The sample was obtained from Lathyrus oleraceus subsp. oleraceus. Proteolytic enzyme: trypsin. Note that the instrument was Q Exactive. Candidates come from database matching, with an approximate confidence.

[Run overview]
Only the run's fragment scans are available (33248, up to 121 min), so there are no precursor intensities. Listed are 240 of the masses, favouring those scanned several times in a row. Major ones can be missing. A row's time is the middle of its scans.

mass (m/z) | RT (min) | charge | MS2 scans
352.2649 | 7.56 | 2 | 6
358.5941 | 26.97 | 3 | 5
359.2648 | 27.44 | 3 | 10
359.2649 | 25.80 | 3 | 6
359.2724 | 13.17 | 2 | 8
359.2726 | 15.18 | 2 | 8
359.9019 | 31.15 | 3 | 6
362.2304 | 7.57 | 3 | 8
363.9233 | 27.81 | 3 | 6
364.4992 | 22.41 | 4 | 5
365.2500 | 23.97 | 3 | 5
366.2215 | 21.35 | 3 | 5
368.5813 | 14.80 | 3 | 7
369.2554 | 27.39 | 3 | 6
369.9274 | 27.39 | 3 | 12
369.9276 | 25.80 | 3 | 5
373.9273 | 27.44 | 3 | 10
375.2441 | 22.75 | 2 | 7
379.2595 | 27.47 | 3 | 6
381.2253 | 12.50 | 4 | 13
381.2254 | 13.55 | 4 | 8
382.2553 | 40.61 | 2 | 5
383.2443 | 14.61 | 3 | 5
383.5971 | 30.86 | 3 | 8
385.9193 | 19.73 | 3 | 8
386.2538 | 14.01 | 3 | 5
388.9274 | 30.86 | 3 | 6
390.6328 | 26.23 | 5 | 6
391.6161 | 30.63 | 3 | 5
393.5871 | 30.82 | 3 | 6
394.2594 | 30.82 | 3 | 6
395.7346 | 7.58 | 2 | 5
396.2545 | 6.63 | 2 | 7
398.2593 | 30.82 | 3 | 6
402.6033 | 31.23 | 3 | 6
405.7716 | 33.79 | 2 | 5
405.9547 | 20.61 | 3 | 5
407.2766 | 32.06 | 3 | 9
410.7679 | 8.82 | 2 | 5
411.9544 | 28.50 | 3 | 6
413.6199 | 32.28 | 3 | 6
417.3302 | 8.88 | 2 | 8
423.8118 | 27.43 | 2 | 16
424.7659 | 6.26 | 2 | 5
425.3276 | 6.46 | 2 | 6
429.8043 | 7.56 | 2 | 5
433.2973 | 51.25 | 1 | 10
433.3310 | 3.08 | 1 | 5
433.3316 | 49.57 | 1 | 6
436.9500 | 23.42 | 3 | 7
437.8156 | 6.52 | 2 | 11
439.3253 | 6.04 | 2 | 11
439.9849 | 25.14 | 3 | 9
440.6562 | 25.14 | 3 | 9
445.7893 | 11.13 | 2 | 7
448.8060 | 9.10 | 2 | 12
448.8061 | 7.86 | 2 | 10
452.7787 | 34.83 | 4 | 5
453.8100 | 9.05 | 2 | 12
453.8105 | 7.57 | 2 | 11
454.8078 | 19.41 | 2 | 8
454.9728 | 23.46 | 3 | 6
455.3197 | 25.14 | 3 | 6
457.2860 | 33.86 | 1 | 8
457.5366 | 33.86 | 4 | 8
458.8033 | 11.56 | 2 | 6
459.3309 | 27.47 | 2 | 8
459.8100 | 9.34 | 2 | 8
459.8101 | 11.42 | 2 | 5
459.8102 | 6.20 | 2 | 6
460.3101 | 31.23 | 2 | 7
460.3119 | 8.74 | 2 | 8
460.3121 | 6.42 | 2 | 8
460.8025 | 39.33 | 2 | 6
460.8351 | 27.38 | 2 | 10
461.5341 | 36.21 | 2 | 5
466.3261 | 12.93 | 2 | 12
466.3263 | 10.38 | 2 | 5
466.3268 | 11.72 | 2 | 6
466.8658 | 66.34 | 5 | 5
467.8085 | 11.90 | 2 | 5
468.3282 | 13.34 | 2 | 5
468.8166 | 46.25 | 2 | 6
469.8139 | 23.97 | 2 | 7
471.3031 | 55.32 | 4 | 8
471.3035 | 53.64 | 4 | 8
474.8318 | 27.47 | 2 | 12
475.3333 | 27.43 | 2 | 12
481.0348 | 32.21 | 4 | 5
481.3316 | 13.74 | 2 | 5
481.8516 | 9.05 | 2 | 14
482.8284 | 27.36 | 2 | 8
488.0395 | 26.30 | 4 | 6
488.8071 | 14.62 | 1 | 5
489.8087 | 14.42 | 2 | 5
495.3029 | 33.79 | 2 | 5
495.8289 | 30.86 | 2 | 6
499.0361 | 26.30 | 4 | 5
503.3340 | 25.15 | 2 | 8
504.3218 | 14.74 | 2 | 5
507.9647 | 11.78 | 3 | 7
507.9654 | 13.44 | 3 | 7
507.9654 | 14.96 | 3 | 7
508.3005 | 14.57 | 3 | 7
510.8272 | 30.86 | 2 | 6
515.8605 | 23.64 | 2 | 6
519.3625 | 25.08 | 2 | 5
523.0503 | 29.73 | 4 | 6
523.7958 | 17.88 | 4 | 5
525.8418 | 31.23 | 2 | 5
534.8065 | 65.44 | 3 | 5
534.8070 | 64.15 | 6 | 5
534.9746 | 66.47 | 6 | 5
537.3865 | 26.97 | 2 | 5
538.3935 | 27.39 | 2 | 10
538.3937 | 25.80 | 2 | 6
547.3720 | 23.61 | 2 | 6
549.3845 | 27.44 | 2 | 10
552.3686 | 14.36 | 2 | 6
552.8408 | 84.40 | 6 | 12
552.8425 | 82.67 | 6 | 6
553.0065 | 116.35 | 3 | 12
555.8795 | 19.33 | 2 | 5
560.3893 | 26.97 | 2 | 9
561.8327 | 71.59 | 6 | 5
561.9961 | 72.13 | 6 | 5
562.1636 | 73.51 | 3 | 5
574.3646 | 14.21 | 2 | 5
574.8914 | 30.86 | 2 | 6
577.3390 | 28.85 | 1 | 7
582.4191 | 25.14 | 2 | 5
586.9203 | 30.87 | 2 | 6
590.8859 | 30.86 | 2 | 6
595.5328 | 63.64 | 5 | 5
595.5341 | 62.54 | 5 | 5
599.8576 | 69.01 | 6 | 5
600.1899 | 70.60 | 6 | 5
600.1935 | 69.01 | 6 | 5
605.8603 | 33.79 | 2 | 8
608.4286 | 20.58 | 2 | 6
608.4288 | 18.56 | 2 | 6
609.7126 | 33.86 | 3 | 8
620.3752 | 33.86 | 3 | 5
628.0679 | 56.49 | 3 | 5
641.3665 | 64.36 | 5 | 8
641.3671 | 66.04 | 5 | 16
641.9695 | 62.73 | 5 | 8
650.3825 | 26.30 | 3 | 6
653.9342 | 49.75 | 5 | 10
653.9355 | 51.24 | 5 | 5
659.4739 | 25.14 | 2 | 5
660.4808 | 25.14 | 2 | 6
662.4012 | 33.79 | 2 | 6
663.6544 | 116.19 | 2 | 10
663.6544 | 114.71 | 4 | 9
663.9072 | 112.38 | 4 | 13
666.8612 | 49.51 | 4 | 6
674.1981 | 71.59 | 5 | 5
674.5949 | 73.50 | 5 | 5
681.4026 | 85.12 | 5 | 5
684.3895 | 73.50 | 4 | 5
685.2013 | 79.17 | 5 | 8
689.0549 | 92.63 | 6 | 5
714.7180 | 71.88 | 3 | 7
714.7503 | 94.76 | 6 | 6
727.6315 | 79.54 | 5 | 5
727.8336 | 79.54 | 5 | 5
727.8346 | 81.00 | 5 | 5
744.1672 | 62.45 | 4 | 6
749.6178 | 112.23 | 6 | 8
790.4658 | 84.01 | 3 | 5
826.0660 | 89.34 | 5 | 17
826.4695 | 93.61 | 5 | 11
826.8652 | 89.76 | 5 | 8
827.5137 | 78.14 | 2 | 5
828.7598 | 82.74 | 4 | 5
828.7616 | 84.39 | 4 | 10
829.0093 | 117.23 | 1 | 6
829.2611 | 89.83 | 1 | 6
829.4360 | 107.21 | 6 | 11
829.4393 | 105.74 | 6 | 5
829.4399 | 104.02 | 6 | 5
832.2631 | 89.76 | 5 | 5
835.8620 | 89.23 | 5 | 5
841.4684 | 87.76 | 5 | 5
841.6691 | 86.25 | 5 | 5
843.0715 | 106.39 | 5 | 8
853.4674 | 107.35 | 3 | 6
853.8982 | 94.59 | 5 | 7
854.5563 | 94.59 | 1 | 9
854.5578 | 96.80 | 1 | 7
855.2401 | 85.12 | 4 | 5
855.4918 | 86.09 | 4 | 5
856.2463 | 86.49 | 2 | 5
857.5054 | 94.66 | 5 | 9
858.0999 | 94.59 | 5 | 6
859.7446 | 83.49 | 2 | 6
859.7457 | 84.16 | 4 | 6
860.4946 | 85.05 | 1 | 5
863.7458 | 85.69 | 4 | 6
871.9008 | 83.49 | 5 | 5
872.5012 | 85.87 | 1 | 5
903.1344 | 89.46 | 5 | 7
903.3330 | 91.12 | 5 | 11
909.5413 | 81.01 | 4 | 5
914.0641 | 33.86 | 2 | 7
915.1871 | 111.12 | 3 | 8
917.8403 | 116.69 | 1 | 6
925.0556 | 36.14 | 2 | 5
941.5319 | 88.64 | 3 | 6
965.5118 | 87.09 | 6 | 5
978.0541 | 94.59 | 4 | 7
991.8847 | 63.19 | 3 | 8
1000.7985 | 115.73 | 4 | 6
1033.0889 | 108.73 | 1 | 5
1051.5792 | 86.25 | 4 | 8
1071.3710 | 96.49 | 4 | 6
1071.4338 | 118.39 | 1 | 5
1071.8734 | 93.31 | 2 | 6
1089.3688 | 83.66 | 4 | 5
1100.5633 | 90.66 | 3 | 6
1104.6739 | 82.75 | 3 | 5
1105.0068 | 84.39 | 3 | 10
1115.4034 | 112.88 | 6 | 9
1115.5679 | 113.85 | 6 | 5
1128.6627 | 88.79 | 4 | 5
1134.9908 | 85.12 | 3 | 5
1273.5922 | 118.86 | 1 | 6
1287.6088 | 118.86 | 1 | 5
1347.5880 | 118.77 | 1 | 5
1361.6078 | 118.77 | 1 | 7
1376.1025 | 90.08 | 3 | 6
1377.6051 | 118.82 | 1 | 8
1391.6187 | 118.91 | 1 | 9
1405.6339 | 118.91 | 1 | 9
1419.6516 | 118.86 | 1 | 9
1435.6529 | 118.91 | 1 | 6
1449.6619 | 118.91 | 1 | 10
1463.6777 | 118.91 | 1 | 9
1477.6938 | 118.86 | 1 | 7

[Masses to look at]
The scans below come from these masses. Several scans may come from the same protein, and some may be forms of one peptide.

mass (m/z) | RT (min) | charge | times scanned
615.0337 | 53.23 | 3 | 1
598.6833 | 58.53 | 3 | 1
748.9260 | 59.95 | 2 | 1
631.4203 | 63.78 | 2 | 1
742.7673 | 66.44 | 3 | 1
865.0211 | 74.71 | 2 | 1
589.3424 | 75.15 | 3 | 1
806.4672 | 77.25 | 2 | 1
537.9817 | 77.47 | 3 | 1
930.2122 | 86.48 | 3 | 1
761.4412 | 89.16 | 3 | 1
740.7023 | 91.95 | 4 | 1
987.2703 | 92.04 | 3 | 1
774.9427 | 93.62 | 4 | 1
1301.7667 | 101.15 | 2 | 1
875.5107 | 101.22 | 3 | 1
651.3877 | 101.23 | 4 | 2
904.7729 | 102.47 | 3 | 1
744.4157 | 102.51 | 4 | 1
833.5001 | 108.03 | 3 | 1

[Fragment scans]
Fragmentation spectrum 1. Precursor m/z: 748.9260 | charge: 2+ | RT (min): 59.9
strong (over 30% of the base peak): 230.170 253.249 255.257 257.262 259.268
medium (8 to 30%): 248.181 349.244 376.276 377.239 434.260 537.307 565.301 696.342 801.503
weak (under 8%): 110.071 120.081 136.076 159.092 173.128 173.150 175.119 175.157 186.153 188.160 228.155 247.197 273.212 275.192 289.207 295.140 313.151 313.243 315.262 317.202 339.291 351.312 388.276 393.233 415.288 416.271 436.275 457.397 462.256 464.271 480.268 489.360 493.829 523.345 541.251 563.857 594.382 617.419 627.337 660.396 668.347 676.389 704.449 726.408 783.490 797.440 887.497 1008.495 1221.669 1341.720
Suggested sequence: [+229.1629]-FGMMPSQLK[+229.1629] (confidence 99%)
Protein: NAD(P)H dehydrogenase (quinone) (KIW84_021896, A0A9D4YAC3)
Fragment matches: y1 = 376.276 | y2 = 489.360 | y3 = 617.419 | y4 = 704.449 | y5 = 801.503 | b1 = 377.239 | b2 = 434.260 | b3 = 565.301 | b4 = 696.342 | y5-H2O = 783.490 | a1 = 349.244 | a3 = 537.307 | a4 = 668.347 | Imm-F = 120.081 | cleaved tag = 230.170

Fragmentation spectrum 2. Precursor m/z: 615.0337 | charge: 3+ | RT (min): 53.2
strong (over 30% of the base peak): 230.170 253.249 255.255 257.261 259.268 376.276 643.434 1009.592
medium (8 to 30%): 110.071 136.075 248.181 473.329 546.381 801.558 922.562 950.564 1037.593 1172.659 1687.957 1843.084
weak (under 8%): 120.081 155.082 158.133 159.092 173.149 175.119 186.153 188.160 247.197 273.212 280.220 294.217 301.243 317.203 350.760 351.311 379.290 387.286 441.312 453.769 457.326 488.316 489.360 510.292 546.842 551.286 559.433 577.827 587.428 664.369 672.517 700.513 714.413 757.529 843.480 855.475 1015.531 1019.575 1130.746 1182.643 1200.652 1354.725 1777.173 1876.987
Suggested sequence: [+229.1629]-K[+229.1629]LTC[+45.9877]SYPGIK[+229.1629] (confidence 90%)
Protein: Phosphoribulokinase (KIW84_024088, A0A9D4YIG8)
Fragment matches: y1 = 376.276 | y2 = 489.360 | y3 = 546.381 | y4 = 643.434 | b1 = 587.428 | b1²⁺ = 294.217 | b2 = 700.513 | b2²⁺ = 350.760 | b3 = 801.558 | b4 = 950.564 | b5 = 1037.593 | b6 = 1200.652 | b8 = 1354.725 | b5-H2O = 1019.575 | b5-H2O²⁺ = 510.292 | b6-H2O = 1182.643 | a1 = 559.433 | a2 = 672.517 | a4 = 922.562 | a5 = 1009.592 | a6 = 1172.659 | prec = 1843.084 | Imm-Y = 136.075 | cleaved tag = 230.170

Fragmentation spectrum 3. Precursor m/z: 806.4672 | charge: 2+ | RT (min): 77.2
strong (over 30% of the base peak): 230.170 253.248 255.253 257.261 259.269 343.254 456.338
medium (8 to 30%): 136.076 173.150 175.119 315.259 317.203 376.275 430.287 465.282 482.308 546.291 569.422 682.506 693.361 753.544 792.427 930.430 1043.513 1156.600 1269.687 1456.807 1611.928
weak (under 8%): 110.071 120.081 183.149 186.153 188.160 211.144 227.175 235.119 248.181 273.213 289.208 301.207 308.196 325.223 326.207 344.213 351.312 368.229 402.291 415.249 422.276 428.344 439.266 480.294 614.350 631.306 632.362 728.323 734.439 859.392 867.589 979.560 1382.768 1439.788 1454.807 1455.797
Suggested sequence: [+229.1629]-LIIIANNC[+45.9877]PPLR (confidence 90%)
Protein: 60S ribosomal protein L30 (KIW84_035760, A7X6P5)
Fragment matches: y1 = 175.119 | y4 = 482.308 | y5 = 631.306 | y7 = 859.392 | y8 = 930.430 | y9 = 1043.513 | y10 = 1156.600 | y11 = 1269.687 | b1 = 343.254 | b2 = 456.338 | b3 = 569.422 | b4 = 682.506 | b5 = 753.544 | b6 = 867.589 | y3-NH3 = 368.229 | y4-NH3 = 465.282 | y6-NH3 = 728.323 | a1 = 315.259 | a2 = 428.344 | prec = 1611.928 | internal-PPL = 308.196 | cleaved tag = 230.170

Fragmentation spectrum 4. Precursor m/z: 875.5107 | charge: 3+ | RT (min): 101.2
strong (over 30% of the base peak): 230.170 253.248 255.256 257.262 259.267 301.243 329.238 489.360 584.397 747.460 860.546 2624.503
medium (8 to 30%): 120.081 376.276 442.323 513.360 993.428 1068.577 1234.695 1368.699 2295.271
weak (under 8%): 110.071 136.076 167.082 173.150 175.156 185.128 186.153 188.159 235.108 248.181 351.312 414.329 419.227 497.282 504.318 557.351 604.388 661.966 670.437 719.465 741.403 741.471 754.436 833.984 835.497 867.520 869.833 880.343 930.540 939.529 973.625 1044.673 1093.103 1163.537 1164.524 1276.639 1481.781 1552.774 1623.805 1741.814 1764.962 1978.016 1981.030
Suggested sequence: no reliable match

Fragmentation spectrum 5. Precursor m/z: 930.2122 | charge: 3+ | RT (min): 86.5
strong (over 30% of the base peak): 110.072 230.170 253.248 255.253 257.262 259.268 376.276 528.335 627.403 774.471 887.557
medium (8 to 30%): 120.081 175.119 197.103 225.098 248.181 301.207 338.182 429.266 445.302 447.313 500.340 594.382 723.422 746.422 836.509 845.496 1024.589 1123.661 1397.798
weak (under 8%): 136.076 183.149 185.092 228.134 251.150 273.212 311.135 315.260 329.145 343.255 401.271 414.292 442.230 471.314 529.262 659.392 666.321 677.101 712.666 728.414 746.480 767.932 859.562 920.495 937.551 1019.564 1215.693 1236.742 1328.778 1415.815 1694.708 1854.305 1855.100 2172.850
Suggested sequence: [+229.1629]-AQVVFIPSSGLSHLVSTLEFAK[+229.1629] (confidence 99%)
Protein: Glycosyltransferase (KIW84_020489, A0A9D4Y574)
Fragment matches: y1 = 376.276 | y2 = 447.313 | y3 = 594.382 | y4 = 723.422 | y5 = 836.509 | y6 = 937.551 | y7 = 1024.589 | y8 = 1123.661 | y9 = 1236.742 | b1 = 301.207 | b2 = 429.266 | b3 = 528.335 | b4 = 627.403 | b5 = 774.471 | b6 = 887.557 | b10 = 1215.693 | b11 = 1328.778 | b12 = 1415.815 | b12-H2O = 1397.798 | b13-H2O²⁺ = 767.932 | a1 = 273.212 | a2 = 401.271 | a3 = 500.340 | a5 = 746.480 | a6 = 859.562 | internal-PS = 185.092 | internal-SH-CO = 197.103 | internal-SH = 225.098 | internal-QV = 228.134 | internal-HL = 251.150 | internal-PSSG = 329.145 | internal-LSH = 338.182 | internal-PSSGL = 442.230 | internal-PSSGLS = 529.262 | Imm-H = 110.072 | Imm-F = 120.081 | cleaved tag = 230.170

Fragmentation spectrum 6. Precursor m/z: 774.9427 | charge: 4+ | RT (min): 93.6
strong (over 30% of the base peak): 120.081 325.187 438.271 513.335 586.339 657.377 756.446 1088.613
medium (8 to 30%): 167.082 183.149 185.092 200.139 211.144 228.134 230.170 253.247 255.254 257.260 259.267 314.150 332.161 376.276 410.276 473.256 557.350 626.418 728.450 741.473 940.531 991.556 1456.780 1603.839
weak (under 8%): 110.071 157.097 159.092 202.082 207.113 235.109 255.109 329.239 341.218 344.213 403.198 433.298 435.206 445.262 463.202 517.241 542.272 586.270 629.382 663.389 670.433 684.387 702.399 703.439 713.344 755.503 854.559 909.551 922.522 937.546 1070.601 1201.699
Suggested sequence: [+229.1629]-NELAVPSFANSVPINLIPSFMLHK[+229.1629] (confidence 99%)
Protein: Glycosyltransferase (KIW84_020489, A0A9D4Y574)
Fragment matches: y1 = 376.276 | y2 = 513.335 | y3 = 626.418 | y6 = 991.556 | y7 = 1088.613 | y8 = 1201.699 | b1 = 344.213 | b2 = 473.256 | b3 = 586.339 | b4 = 657.377 | b5 = 756.446 | b7 = 940.531 | y7-H2O = 1070.601 | b7-H2O = 922.522 | a2 = 445.262 | a4 = 629.382 | a5 = 728.450 | internal-PS-CO = 157.097 | internal-PS-H2O = 167.082 | internal-PI-CO = 183.149 | internal-PS = 185.092 | internal-IN-CO = 200.139 | internal-NS = 202.082 | internal-SF-CO = 207.113 | internal-PI = 211.144 | internal-IN = 228.134 | internal-SF = 235.109 | internal-PSF-H2O = 314.150 | internal-PIN = 325.187 | internal-PSF = 332.161 | internal-INL = 341.218 | internal-PSFA = 403.198 | internal-PINL = 438.271 | internal-PSFM = 463.202 | internal-PSFAN = 517.241 | internal-PSFMLH = 713.344 | Imm-H = 110.071 | Imm-F = 120.081 | cleaved tag = 230.170
Probable second peptide in the scan: [+229.1629]-VFVQPHYLENFVQASFNALTEGK[+229.1629]/4 at m/z 774.92, with y2 = 433.298 | y4 = 663.389 | b4 = 703.439 | b6 = 937.546 | b10 = 1456.780 | b11 = 1603.839

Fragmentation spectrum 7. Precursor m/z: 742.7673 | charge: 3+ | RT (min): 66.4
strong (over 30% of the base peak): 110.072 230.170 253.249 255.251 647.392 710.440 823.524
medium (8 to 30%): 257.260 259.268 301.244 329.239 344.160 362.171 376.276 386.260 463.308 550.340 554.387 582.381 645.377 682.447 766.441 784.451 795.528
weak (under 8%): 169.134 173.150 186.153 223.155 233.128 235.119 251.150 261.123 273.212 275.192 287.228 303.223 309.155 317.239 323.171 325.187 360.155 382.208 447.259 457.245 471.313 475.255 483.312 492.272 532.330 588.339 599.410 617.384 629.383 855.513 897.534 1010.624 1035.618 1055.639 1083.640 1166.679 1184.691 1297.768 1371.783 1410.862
Suggested sequence: none found

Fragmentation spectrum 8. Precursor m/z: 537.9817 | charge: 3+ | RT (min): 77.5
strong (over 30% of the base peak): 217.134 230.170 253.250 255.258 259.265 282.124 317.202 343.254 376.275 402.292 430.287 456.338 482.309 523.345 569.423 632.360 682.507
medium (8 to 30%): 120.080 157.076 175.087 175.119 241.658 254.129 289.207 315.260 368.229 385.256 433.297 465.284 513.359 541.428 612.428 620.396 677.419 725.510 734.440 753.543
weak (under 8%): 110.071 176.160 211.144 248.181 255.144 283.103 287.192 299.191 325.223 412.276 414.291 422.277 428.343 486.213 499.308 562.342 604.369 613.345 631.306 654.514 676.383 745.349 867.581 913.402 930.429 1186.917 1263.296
The same neutral mass as scan 3, at another charge and at about the same time. The peaks in common include that scan's b3, b4, b5, b6, y1, y4, y5 and y8.
Suggested sequence: [+229.1629]-LIIIANNC[+45.9877]PPLR (confidence 90%)
Protein: 60S ribosomal protein L30 (KIW84_035760, A7X6P5)
Fragment matches: y1 = 175.119 | y3 = 385.256 | y4 = 482.309 | y4²⁺ = 241.658 | y5 = 631.306 | y6 = 745.349 | y8 = 930.429 | b1 = 343.254 | b2 = 456.338 | b3 = 569.423 | b4 = 682.507 | b5 = 753.543 | b6 = 867.581 | y3-NH3 = 368.229 | y4-NH3 = 465.284 | y8-NH3 = 913.402 | a1 = 315.260 | a2 = 428.343 | a3 = 541.428 | a4 = 654.514 | cleaved tag = 230.170

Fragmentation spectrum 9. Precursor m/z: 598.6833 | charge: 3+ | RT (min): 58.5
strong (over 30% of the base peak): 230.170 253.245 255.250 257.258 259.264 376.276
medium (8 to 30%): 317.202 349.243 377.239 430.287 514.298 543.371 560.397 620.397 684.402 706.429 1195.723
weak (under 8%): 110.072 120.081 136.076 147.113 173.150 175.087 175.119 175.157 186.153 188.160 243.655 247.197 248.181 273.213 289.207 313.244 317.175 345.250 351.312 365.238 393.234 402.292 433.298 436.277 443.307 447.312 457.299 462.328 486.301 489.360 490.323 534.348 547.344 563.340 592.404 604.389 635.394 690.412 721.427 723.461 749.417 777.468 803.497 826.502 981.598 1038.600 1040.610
Suggested sequence: [+229.1629]-FHLGLTNFTTGK[+229.1629] (confidence 99%)
Protein: a variant or close relative of small monomeric GTPase (KIW84_030634, A0A9D4XNF1)
Fragment matches: y1 = 376.276 | y2 = 433.298 | y3 = 534.348 | y4 = 635.394 | b1 = 377.239 | b2 = 514.298 | b4 = 684.402 | a1 = 349.243 | a2 = 486.301 | Imm-H = 110.072 | Imm-F = 120.081 | cleaved tag = 230.170

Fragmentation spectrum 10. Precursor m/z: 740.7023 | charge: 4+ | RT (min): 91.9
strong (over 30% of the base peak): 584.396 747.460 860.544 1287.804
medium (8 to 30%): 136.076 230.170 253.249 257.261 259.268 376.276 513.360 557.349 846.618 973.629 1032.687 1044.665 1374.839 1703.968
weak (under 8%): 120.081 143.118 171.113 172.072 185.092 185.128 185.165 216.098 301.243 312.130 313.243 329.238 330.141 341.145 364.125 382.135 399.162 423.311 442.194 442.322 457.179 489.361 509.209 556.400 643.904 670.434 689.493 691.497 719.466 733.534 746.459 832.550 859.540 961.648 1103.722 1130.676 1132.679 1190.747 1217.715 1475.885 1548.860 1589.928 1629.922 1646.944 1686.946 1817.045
Suggested sequence: [+229.1629]-VIAAYLLAVLGGNTSPSAADIK[+229.1629]K[+229.1629] (confidence 99%)
Protein: Uncharacterized protein (KIW84_057178, A0A9D5AMG1)
Fragment matches: y1 = 376.276 | y2 = 733.534 | y3 = 846.618 | y4 = 961.648 | y5 = 1032.687 | y6 = 1103.722 | y7 = 1190.747 | y8 = 1287.804 | y9 = 1374.839 | y10 = 1475.885 | y11 = 1589.928 | y12 = 1646.944 | y13 = 1703.968 | y14 = 1817.045 | b1 = 329.238 | b2 = 442.322 | b3 = 513.360 | b4 = 584.396 | b5 = 747.460 | b6 = 860.544 | b7 = 973.629 | b8 = 1044.665 | y12-NH3 = 1629.922 | y13-NH3 = 1686.946 | a1 = 301.243 | a4 = 556.400 | a5 = 719.466 | a6 = 832.550 | internal-AV-CO = 143.118 | internal-AV = 171.113 | internal-GN = 172.072 | internal-SP = 185.092 | internal-IA = 185.128 | internal-NT = 216.098 | internal-GGNT = 330.141 | internal-PSAAD = 442.194 | Imm-Y = 136.076 | cleaved tag = 230.170

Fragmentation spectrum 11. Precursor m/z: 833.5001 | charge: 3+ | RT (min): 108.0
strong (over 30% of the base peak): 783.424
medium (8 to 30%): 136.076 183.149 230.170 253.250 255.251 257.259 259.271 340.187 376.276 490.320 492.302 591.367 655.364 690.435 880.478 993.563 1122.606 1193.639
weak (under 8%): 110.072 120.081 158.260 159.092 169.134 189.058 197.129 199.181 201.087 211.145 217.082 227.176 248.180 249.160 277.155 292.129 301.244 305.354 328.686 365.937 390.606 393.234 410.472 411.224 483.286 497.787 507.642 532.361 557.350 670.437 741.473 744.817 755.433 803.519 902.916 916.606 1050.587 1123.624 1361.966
Suggested sequence: [+229.1629]-YVYQPIEALYLLLVTNK[+229.1629] (confidence 99%)
Protein: Coatomer subunit delta (KIW84_066191, A0A9D5ABA7)
Fragment matches: y1 = 376.276 | y2 = 490.320 | y3 = 591.367 | y4 = 690.435 | y5 = 803.519 | y6 = 916.606 | b1 = 393.234 | b2 = 492.302 | b3 = 655.364 | b4 = 783.424 | b5 = 880.478 | b6 = 993.563 | b7 = 1122.606 | b8 = 1193.639 | a4 = 755.433 | internal-PI-CO = 183.149 | internal-LL-CO = 199.181 | internal-EA = 201.087 | internal-PI = 211.145 | internal-LL = 227.176 | internal-LY-CO = 249.160 | internal-LY = 277.155 | internal-YQ = 292.129 | internal-PIE = 340.187 | internal-PIEA = 411.224 | Imm-Y = 136.076 | cleaved tag = 230.170

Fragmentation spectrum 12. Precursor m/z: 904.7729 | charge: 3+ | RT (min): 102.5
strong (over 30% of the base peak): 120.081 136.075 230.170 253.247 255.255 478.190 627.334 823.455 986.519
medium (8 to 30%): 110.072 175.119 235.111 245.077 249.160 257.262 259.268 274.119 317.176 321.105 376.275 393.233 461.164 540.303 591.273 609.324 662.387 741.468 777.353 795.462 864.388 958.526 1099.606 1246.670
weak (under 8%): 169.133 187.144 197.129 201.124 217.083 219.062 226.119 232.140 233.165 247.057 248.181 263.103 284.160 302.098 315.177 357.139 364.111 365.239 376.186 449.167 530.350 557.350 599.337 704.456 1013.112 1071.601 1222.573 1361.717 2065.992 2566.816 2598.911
Suggested sequence: [+229.1629]-YFSPVYLFDEGSTISWIPC[+45.9877]GR (confidence 90%)
Protein: Phosphoribulokinase (KIW84_024088, A0A9D4YIG8)
Fragment matches: y1 = 175.119 | y2 = 232.140 | y4 = 478.190 | y5 = 591.273 | y6 = 777.353 | y7 = 864.388 | y11 = 1222.573 | b1 = 393.233 | b2 = 540.303 | b3 = 627.334 | b5 = 823.455 | b6 = 986.519 | b7 = 1099.606 | b8 = 1246.670 | y3-NH3 = 364.111 | y4-NH3 = 461.164 | b3-H2O = 609.324 | a1 = 365.239 | a3 = 599.337 | a5 = 795.462 | a6 = 958.526 | a7 = 1071.601 | internal-PV-CO = 169.133 | internal-PV = 197.129 | internal-IS = 201.124 | internal-DE-CO = 217.083 | internal-PC[+45.9877]-CO = 219.062 | internal-DE = 245.077 | internal-PC[+45.9877] = 247.057 | internal-FD = 263.103 | internal-SW = 274.119 | internal-SPV = 284.160 | internal-DEG = 302.098 | internal-LFD = 376.186 | internal-FDEG = 449.167 | Imm-F = 120.081 | Imm-Y = 136.075 | cleaved tag = 230.170

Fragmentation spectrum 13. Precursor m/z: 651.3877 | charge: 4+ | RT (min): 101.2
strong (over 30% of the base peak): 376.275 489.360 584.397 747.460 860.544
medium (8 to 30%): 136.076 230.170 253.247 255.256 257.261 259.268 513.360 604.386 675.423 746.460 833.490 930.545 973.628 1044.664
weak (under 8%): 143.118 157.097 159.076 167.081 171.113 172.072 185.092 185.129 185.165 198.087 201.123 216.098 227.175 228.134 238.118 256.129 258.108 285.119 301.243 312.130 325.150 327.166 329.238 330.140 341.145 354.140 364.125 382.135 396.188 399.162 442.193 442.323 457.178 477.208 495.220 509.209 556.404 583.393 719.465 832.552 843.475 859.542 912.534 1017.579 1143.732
Relative to scan 10, this peptide measures about 357.26 Da lighter. Shared peaks include that scan's b2, b3, b4, b5, b6, b7, b8 and y1. Moved by the same mass: scan 10's y3 to 489.360 (y2 here), y4 to 604.386 (y3 here), y5 to 675.423 (y4 here), y6 to 746.460 (y5 here), y7 to 833.490 (y6 here).
Suggested sequence: [+229.1629]-VIAAYLLAVLGGNTSPSAADIK[+229.1629] (confidence 99%)
Protein: Uncharacterized protein (KIW84_057178, A0A9D5AMG1)
Fragment matches: y1 = 376.275 | y2 = 489.360 | y3 = 604.386 | y4 = 675.423 | y5 = 746.460 | y6 = 833.490 | y7 = 930.545 | y8 = 1017.579 | b1 = 329.238 | b2 = 442.323 | b3 = 513.360 | b4 = 584.397 | b5 = 747.460 | b6 = 860.544 | b7 = 973.628 | b8 = 1044.664 | b9 = 1143.732 | y7-H2O = 912.534 | a1 = 301.243 | a4 = 556.404 | a5 = 719.465 | a6 = 832.552 | internal-AV-CO = 143.118 | internal-SP-CO = 157.097 | internal-SA = 159.076 | internal-SP-H2O = 167.081 | internal-AV = 171.113 | internal-GN = 172.072 | internal-SP = 185.092 | internal-IA = 185.129 | internal-NT-H2O = 198.087 | internal-NT = 216.098 | internal-LL = 227.175 | internal-LGG = 228.134 | internal-PSA-H2O = 238.118 | internal-PSA = 256.129 | internal-AAD = 258.108 | internal-PSAA = 327.166 | internal-GGNT = 330.140 | internal-PSAAD = 442.193 | Imm-Y = 136.076 | cleaved tag = 230.170

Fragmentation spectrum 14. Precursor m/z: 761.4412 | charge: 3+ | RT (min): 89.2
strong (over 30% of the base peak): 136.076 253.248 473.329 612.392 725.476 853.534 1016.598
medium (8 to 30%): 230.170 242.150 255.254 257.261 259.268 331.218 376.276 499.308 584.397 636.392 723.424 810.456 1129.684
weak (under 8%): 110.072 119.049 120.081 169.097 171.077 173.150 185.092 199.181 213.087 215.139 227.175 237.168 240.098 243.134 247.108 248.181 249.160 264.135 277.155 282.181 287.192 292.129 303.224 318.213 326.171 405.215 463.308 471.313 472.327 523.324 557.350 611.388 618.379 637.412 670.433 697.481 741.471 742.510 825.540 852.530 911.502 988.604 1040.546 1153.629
Suggested sequence: [+229.1629]-TPALLQYILETSSYPK[+229.1629] (confidence 99%)
Protein: Caffeoyl-CoA O-methyltransferase (KIW84_072428, A0A9D4VLF8)
Fragment matches: y1 = 376.276 | y2 = 473.329 | y2²⁺ = 237.168 | y3 = 636.392 | y4 = 723.424 | y5 = 810.456 | y6 = 911.502 | y7 = 1040.546 | y8 = 1153.629 | b1 = 331.218 | b3 = 499.308 | b4 = 612.392 | b5 = 725.476 | b6 = 853.534 | b7 = 1016.598 | b8 = 1129.684 | y3-H2O = 618.379 | a1 = 303.224 | a3 = 471.313 | a4 = 584.397 | a5 = 697.481 | a6 = 825.540 | a7 = 988.604 | internal-PA = 169.097 | internal-LL-CO = 199.181 | internal-LE-CO = 215.139 | internal-LL = 227.175 | internal-LQ = 242.150 | internal-LE = 243.134 | internal-YI-CO = 249.160 | internal-QY-CO = 264.135 | internal-YI = 277.155 | internal-PAL = 282.181 | internal-QY = 292.129 | internal-LQY = 405.215 | internal-PALLQ = 523.324 | Imm-Y = 136.076 | cleaved tag = 230.170

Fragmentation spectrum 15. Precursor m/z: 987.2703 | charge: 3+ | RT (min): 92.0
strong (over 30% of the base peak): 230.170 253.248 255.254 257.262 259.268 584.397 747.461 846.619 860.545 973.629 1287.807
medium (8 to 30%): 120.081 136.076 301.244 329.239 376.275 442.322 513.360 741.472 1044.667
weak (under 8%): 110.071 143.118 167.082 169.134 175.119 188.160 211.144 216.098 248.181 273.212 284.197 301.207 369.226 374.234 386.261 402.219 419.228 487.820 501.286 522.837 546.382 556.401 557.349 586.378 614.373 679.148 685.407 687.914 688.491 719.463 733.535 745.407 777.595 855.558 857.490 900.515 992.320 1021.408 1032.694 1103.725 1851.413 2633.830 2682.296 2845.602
The same neutral mass as scan 10, in a different charge state and at about the same time. The peaks in common include that scan's b6, b7, b8, y1, y2, y3, y6 and y8.
Suggested sequence: [+229.1629]-VIAAYLLAVLGGNTSPSAADIK[+229.1629]K[+229.1629] (confidence 99%)
Protein: Uncharacterized protein (KIW84_057178, A0A9D5AMG1)
Fragment matches: y1 = 376.275 | y2 = 733.535 | y3 = 846.619 | y6 = 1103.725 | y8 = 1287.807 | b1 = 329.239 | b2 = 442.322 | b3 = 513.360 | b4 = 584.397 | b5 = 747.461 | b6 = 860.545 | b7 = 973.629 | b8 = 1044.667 | y14-NH3²⁺ = 900.515 | a1 = 301.244 | a4 = 556.401 | a5 = 719.463 | internal-NT = 216.098 | internal-LAV = 284.197 | internal-IAAY = 419.228 | internal-DIK[+229.1629] = 586.378 | Imm-Y = 136.076 | cleaved tag = 230.170

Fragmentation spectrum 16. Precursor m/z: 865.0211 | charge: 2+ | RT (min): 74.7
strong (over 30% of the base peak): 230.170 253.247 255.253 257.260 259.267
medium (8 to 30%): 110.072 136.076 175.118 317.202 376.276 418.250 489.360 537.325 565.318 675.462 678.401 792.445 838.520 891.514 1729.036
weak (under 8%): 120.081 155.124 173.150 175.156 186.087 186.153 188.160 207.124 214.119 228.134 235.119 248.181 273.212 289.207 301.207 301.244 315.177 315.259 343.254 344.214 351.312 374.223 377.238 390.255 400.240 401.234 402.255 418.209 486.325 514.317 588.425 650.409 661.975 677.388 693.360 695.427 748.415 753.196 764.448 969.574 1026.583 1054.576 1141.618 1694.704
Suggested sequence: [+229.1629]-STFLNVYSVLK[+229.1629] (confidence 99%)
Protein: Glycerol channel (KIW84_014731, A0A9D5BNV2)
Fragment matches: y1 = 376.276 | y2 = 489.360 | y3 = 588.425 | y4 = 675.462 | y5 = 838.520 | b1 = 317.202 | b2 = 418.250 | b3 = 565.318 | b4 = 678.401 | b5 = 792.445 | b6 = 891.514 | b7 = 1054.576 | b8 = 1141.618 | b2-H2O = 400.240 | a1 = 289.207 | a2 = 390.255 | a3 = 537.325 | a4 = 650.409 | a5 = 764.448 | a7 = 1026.583 | prec = 1729.036 | Imm-F = 120.081 | Imm-Y = 136.076 | cleaved tag = 230.170

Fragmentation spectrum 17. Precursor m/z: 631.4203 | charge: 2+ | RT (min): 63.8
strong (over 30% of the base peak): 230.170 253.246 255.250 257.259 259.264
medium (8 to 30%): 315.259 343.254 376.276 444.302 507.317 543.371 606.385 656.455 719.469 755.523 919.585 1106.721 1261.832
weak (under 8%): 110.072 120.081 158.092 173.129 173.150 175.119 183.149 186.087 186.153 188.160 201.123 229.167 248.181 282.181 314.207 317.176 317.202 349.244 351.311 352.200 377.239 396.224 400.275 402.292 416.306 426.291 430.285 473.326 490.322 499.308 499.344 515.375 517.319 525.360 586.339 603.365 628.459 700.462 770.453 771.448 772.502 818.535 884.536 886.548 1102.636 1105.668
Suggested sequence: [+229.1629]-ITVLVMK[+229.1629] (confidence 99%)
Protein: Glycosyltransferase (KIW84_020489, A0A9D4Y574)
Fragment matches: y1 = 376.276 | y2 = 507.317 | y3 = 606.385 | y4 = 719.469 | y5 = 818.535 | y6 = 919.585 | b1 = 343.254 | b2 = 444.302 | b3 = 543.371 | b4 = 656.455 | b5 = 755.523 | b2-H2O = 426.291 | b3-H2O = 525.360 | a1 = 315.259 | a2 = 416.306 | a3 = 515.375 | a4 = 628.459 | prec = 1261.832 | internal-TVL = 314.207 | cleaved tag = 230.170

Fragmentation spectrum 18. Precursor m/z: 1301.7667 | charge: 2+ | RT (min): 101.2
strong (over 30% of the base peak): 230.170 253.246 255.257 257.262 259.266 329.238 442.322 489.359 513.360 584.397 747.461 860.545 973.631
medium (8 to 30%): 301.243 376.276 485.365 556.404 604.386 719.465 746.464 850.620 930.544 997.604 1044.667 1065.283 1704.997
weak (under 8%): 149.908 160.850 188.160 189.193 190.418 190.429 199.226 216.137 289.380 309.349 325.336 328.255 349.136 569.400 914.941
Same neutral mass as scan 13, in a different charge state and at about the same time. The peaks in common include scan 13's b6, b7, b8, y1, y2, y3, y5 and y7.
Suggested sequence: [+229.1629]-VIAAYLLAVLGGNTSPSAADIK[+229.1629] (confidence 99%)
Protein: Uncharacterized protein (KIW84_057178, A0A9D5AMG1)
Fragment matches: y1 = 376.276 | y2 = 489.359 | y3 = 604.386 | y5 = 746.464 | y7 = 930.544 | b1 = 329.238 | b2 = 442.322 | b3 = 513.360 | b4 = 584.397 | b5 = 747.461 | b6 = 860.545 | b7 = 973.631 | b8 = 1044.667 | a1 = 301.243 | a3 = 485.365 | a4 = 556.404 | a5 = 719.465 | cleaved tag = 230.170

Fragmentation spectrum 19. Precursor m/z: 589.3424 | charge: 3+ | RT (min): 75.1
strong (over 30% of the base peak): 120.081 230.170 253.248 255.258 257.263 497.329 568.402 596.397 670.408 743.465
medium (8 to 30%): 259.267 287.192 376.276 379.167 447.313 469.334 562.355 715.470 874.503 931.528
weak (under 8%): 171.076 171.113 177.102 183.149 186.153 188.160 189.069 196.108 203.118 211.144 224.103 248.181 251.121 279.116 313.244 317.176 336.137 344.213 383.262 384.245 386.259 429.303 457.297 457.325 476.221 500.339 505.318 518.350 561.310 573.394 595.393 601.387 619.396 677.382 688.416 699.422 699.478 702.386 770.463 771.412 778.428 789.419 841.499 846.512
Suggested sequence: no reliable match

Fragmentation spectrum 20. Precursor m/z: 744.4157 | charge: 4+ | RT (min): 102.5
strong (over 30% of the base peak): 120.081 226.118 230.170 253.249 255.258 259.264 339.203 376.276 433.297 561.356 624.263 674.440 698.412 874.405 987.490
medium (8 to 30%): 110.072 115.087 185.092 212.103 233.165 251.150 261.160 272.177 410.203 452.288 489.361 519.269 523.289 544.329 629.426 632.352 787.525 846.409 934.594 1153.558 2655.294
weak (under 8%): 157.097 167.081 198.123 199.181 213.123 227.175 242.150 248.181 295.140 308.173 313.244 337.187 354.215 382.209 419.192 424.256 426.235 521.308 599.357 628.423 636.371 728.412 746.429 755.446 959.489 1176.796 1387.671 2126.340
Suggested sequence: unassigned

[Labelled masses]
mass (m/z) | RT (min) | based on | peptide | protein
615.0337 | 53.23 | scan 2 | [+229.1629]-K[+229.1629]LTC[+45.9877]SYPGIK[+229.1629] | Phosphoribulokinase (A0A9D4YIG8)
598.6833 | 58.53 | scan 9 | [+229.1629]-FHLGLTNFTTGK[+229.1629] | a variant or close relative of small monomeric GTPase (A0A9D4XNF1)
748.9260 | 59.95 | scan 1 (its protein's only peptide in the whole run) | [+229.1629]-FGMMPSQLK[+229.1629] | NAD(P)H dehydrogenase (quinone) (A0A9D4YAC3) (rests on one peptide)
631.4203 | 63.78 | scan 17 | [+229.1629]-ITVLVMK[+229.1629] | Glycosyltransferase (A0A9D4Y574)
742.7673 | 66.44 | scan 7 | no label | -
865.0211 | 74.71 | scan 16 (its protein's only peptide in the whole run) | [+229.1629]-STFLNVYSVLK[+229.1629] | Glycerol channel (A0A9D5BNV2) (rests on one peptide)
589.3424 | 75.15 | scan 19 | no label | -
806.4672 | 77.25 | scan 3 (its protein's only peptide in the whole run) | [+229.1629]-LIIIANNC[+45.9877]PPLR | 60S ribosomal protein L30 (A7X6P5) (rests on one peptide)
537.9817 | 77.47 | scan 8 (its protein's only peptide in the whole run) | [+229.1629]-LIIIANNC[+45.9877]PPLR | 60S ribosomal protein L30 (A7X6P5) (rests on one peptide)
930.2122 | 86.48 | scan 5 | [+229.1629]-AQVVFIPSSGLSHLVSTLEFAK[+229.1629] | Glycosyltransferase (A0A9D4Y574)
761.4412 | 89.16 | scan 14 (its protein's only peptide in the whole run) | [+229.1629]-TPALLQYILETSSYPK[+229.1629] | Caffeoyl-CoA O-methyltransferase (A0A9D4VLF8) (rests on one peptide)
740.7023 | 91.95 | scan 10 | [+229.1629]-VIAAYLLAVLGGNTSPSAADIK[+229.1629]K[+229.1629] | Uncharacterized protein (A0A9D5AMG1)
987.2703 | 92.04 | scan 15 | [+229.1629]-VIAAYLLAVLGGNTSPSAADIK[+229.1629]K[+229.1629] | Uncharacterized protein (A0A9D5AMG1)
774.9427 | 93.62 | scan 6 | [+229.1629]-NELAVPSFANSVPINLIPSFMLHK[+229.1629] | Glycosyltransferase (A0A9D4Y574)
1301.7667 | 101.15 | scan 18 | [+229.1629]-VIAAYLLAVLGGNTSPSAADIK[+229.1629] | Uncharacterized protein (A0A9D5AMG1)
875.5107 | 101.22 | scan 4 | no label | -
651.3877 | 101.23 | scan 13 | [+229.1629]-VIAAYLLAVLGGNTSPSAADIK[+229.1629] | Uncharacterized protein (A0A9D5AMG1)
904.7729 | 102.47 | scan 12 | [+229.1629]-YFSPVYLFDEGSTISWIPC[+45.9877]GR | Phosphoribulokinase (A0A9D4YIG8)
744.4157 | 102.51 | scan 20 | no label | -
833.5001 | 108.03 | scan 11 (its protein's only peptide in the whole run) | [+229.1629]-YVYQPIEALYLLLVTNK[+229.1629] | Coatomer subunit delta (A0A9D5ABA7) (rests on one peptide)

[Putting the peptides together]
- Scans 2 and 12: 2 peptides of Phosphoribulokinase (KIW84_024088, A0A9D4YIG8). These scans cover residues 285-315 of its 410 residues.
- Scans 5, 6 and 17: 3 peptides of Glycosyltransferase (KIW84_020489, A0A9D4Y574). These scans cover residues 39-60, 71-77 and 203-226 of its 513 residues.
- Scans 10, 13, 15 and 18: 2 peptides of Uncharacterized protein (KIW84_057178, A0A9D5AMG1). These scans cover residues 3-25 of its 115 residues.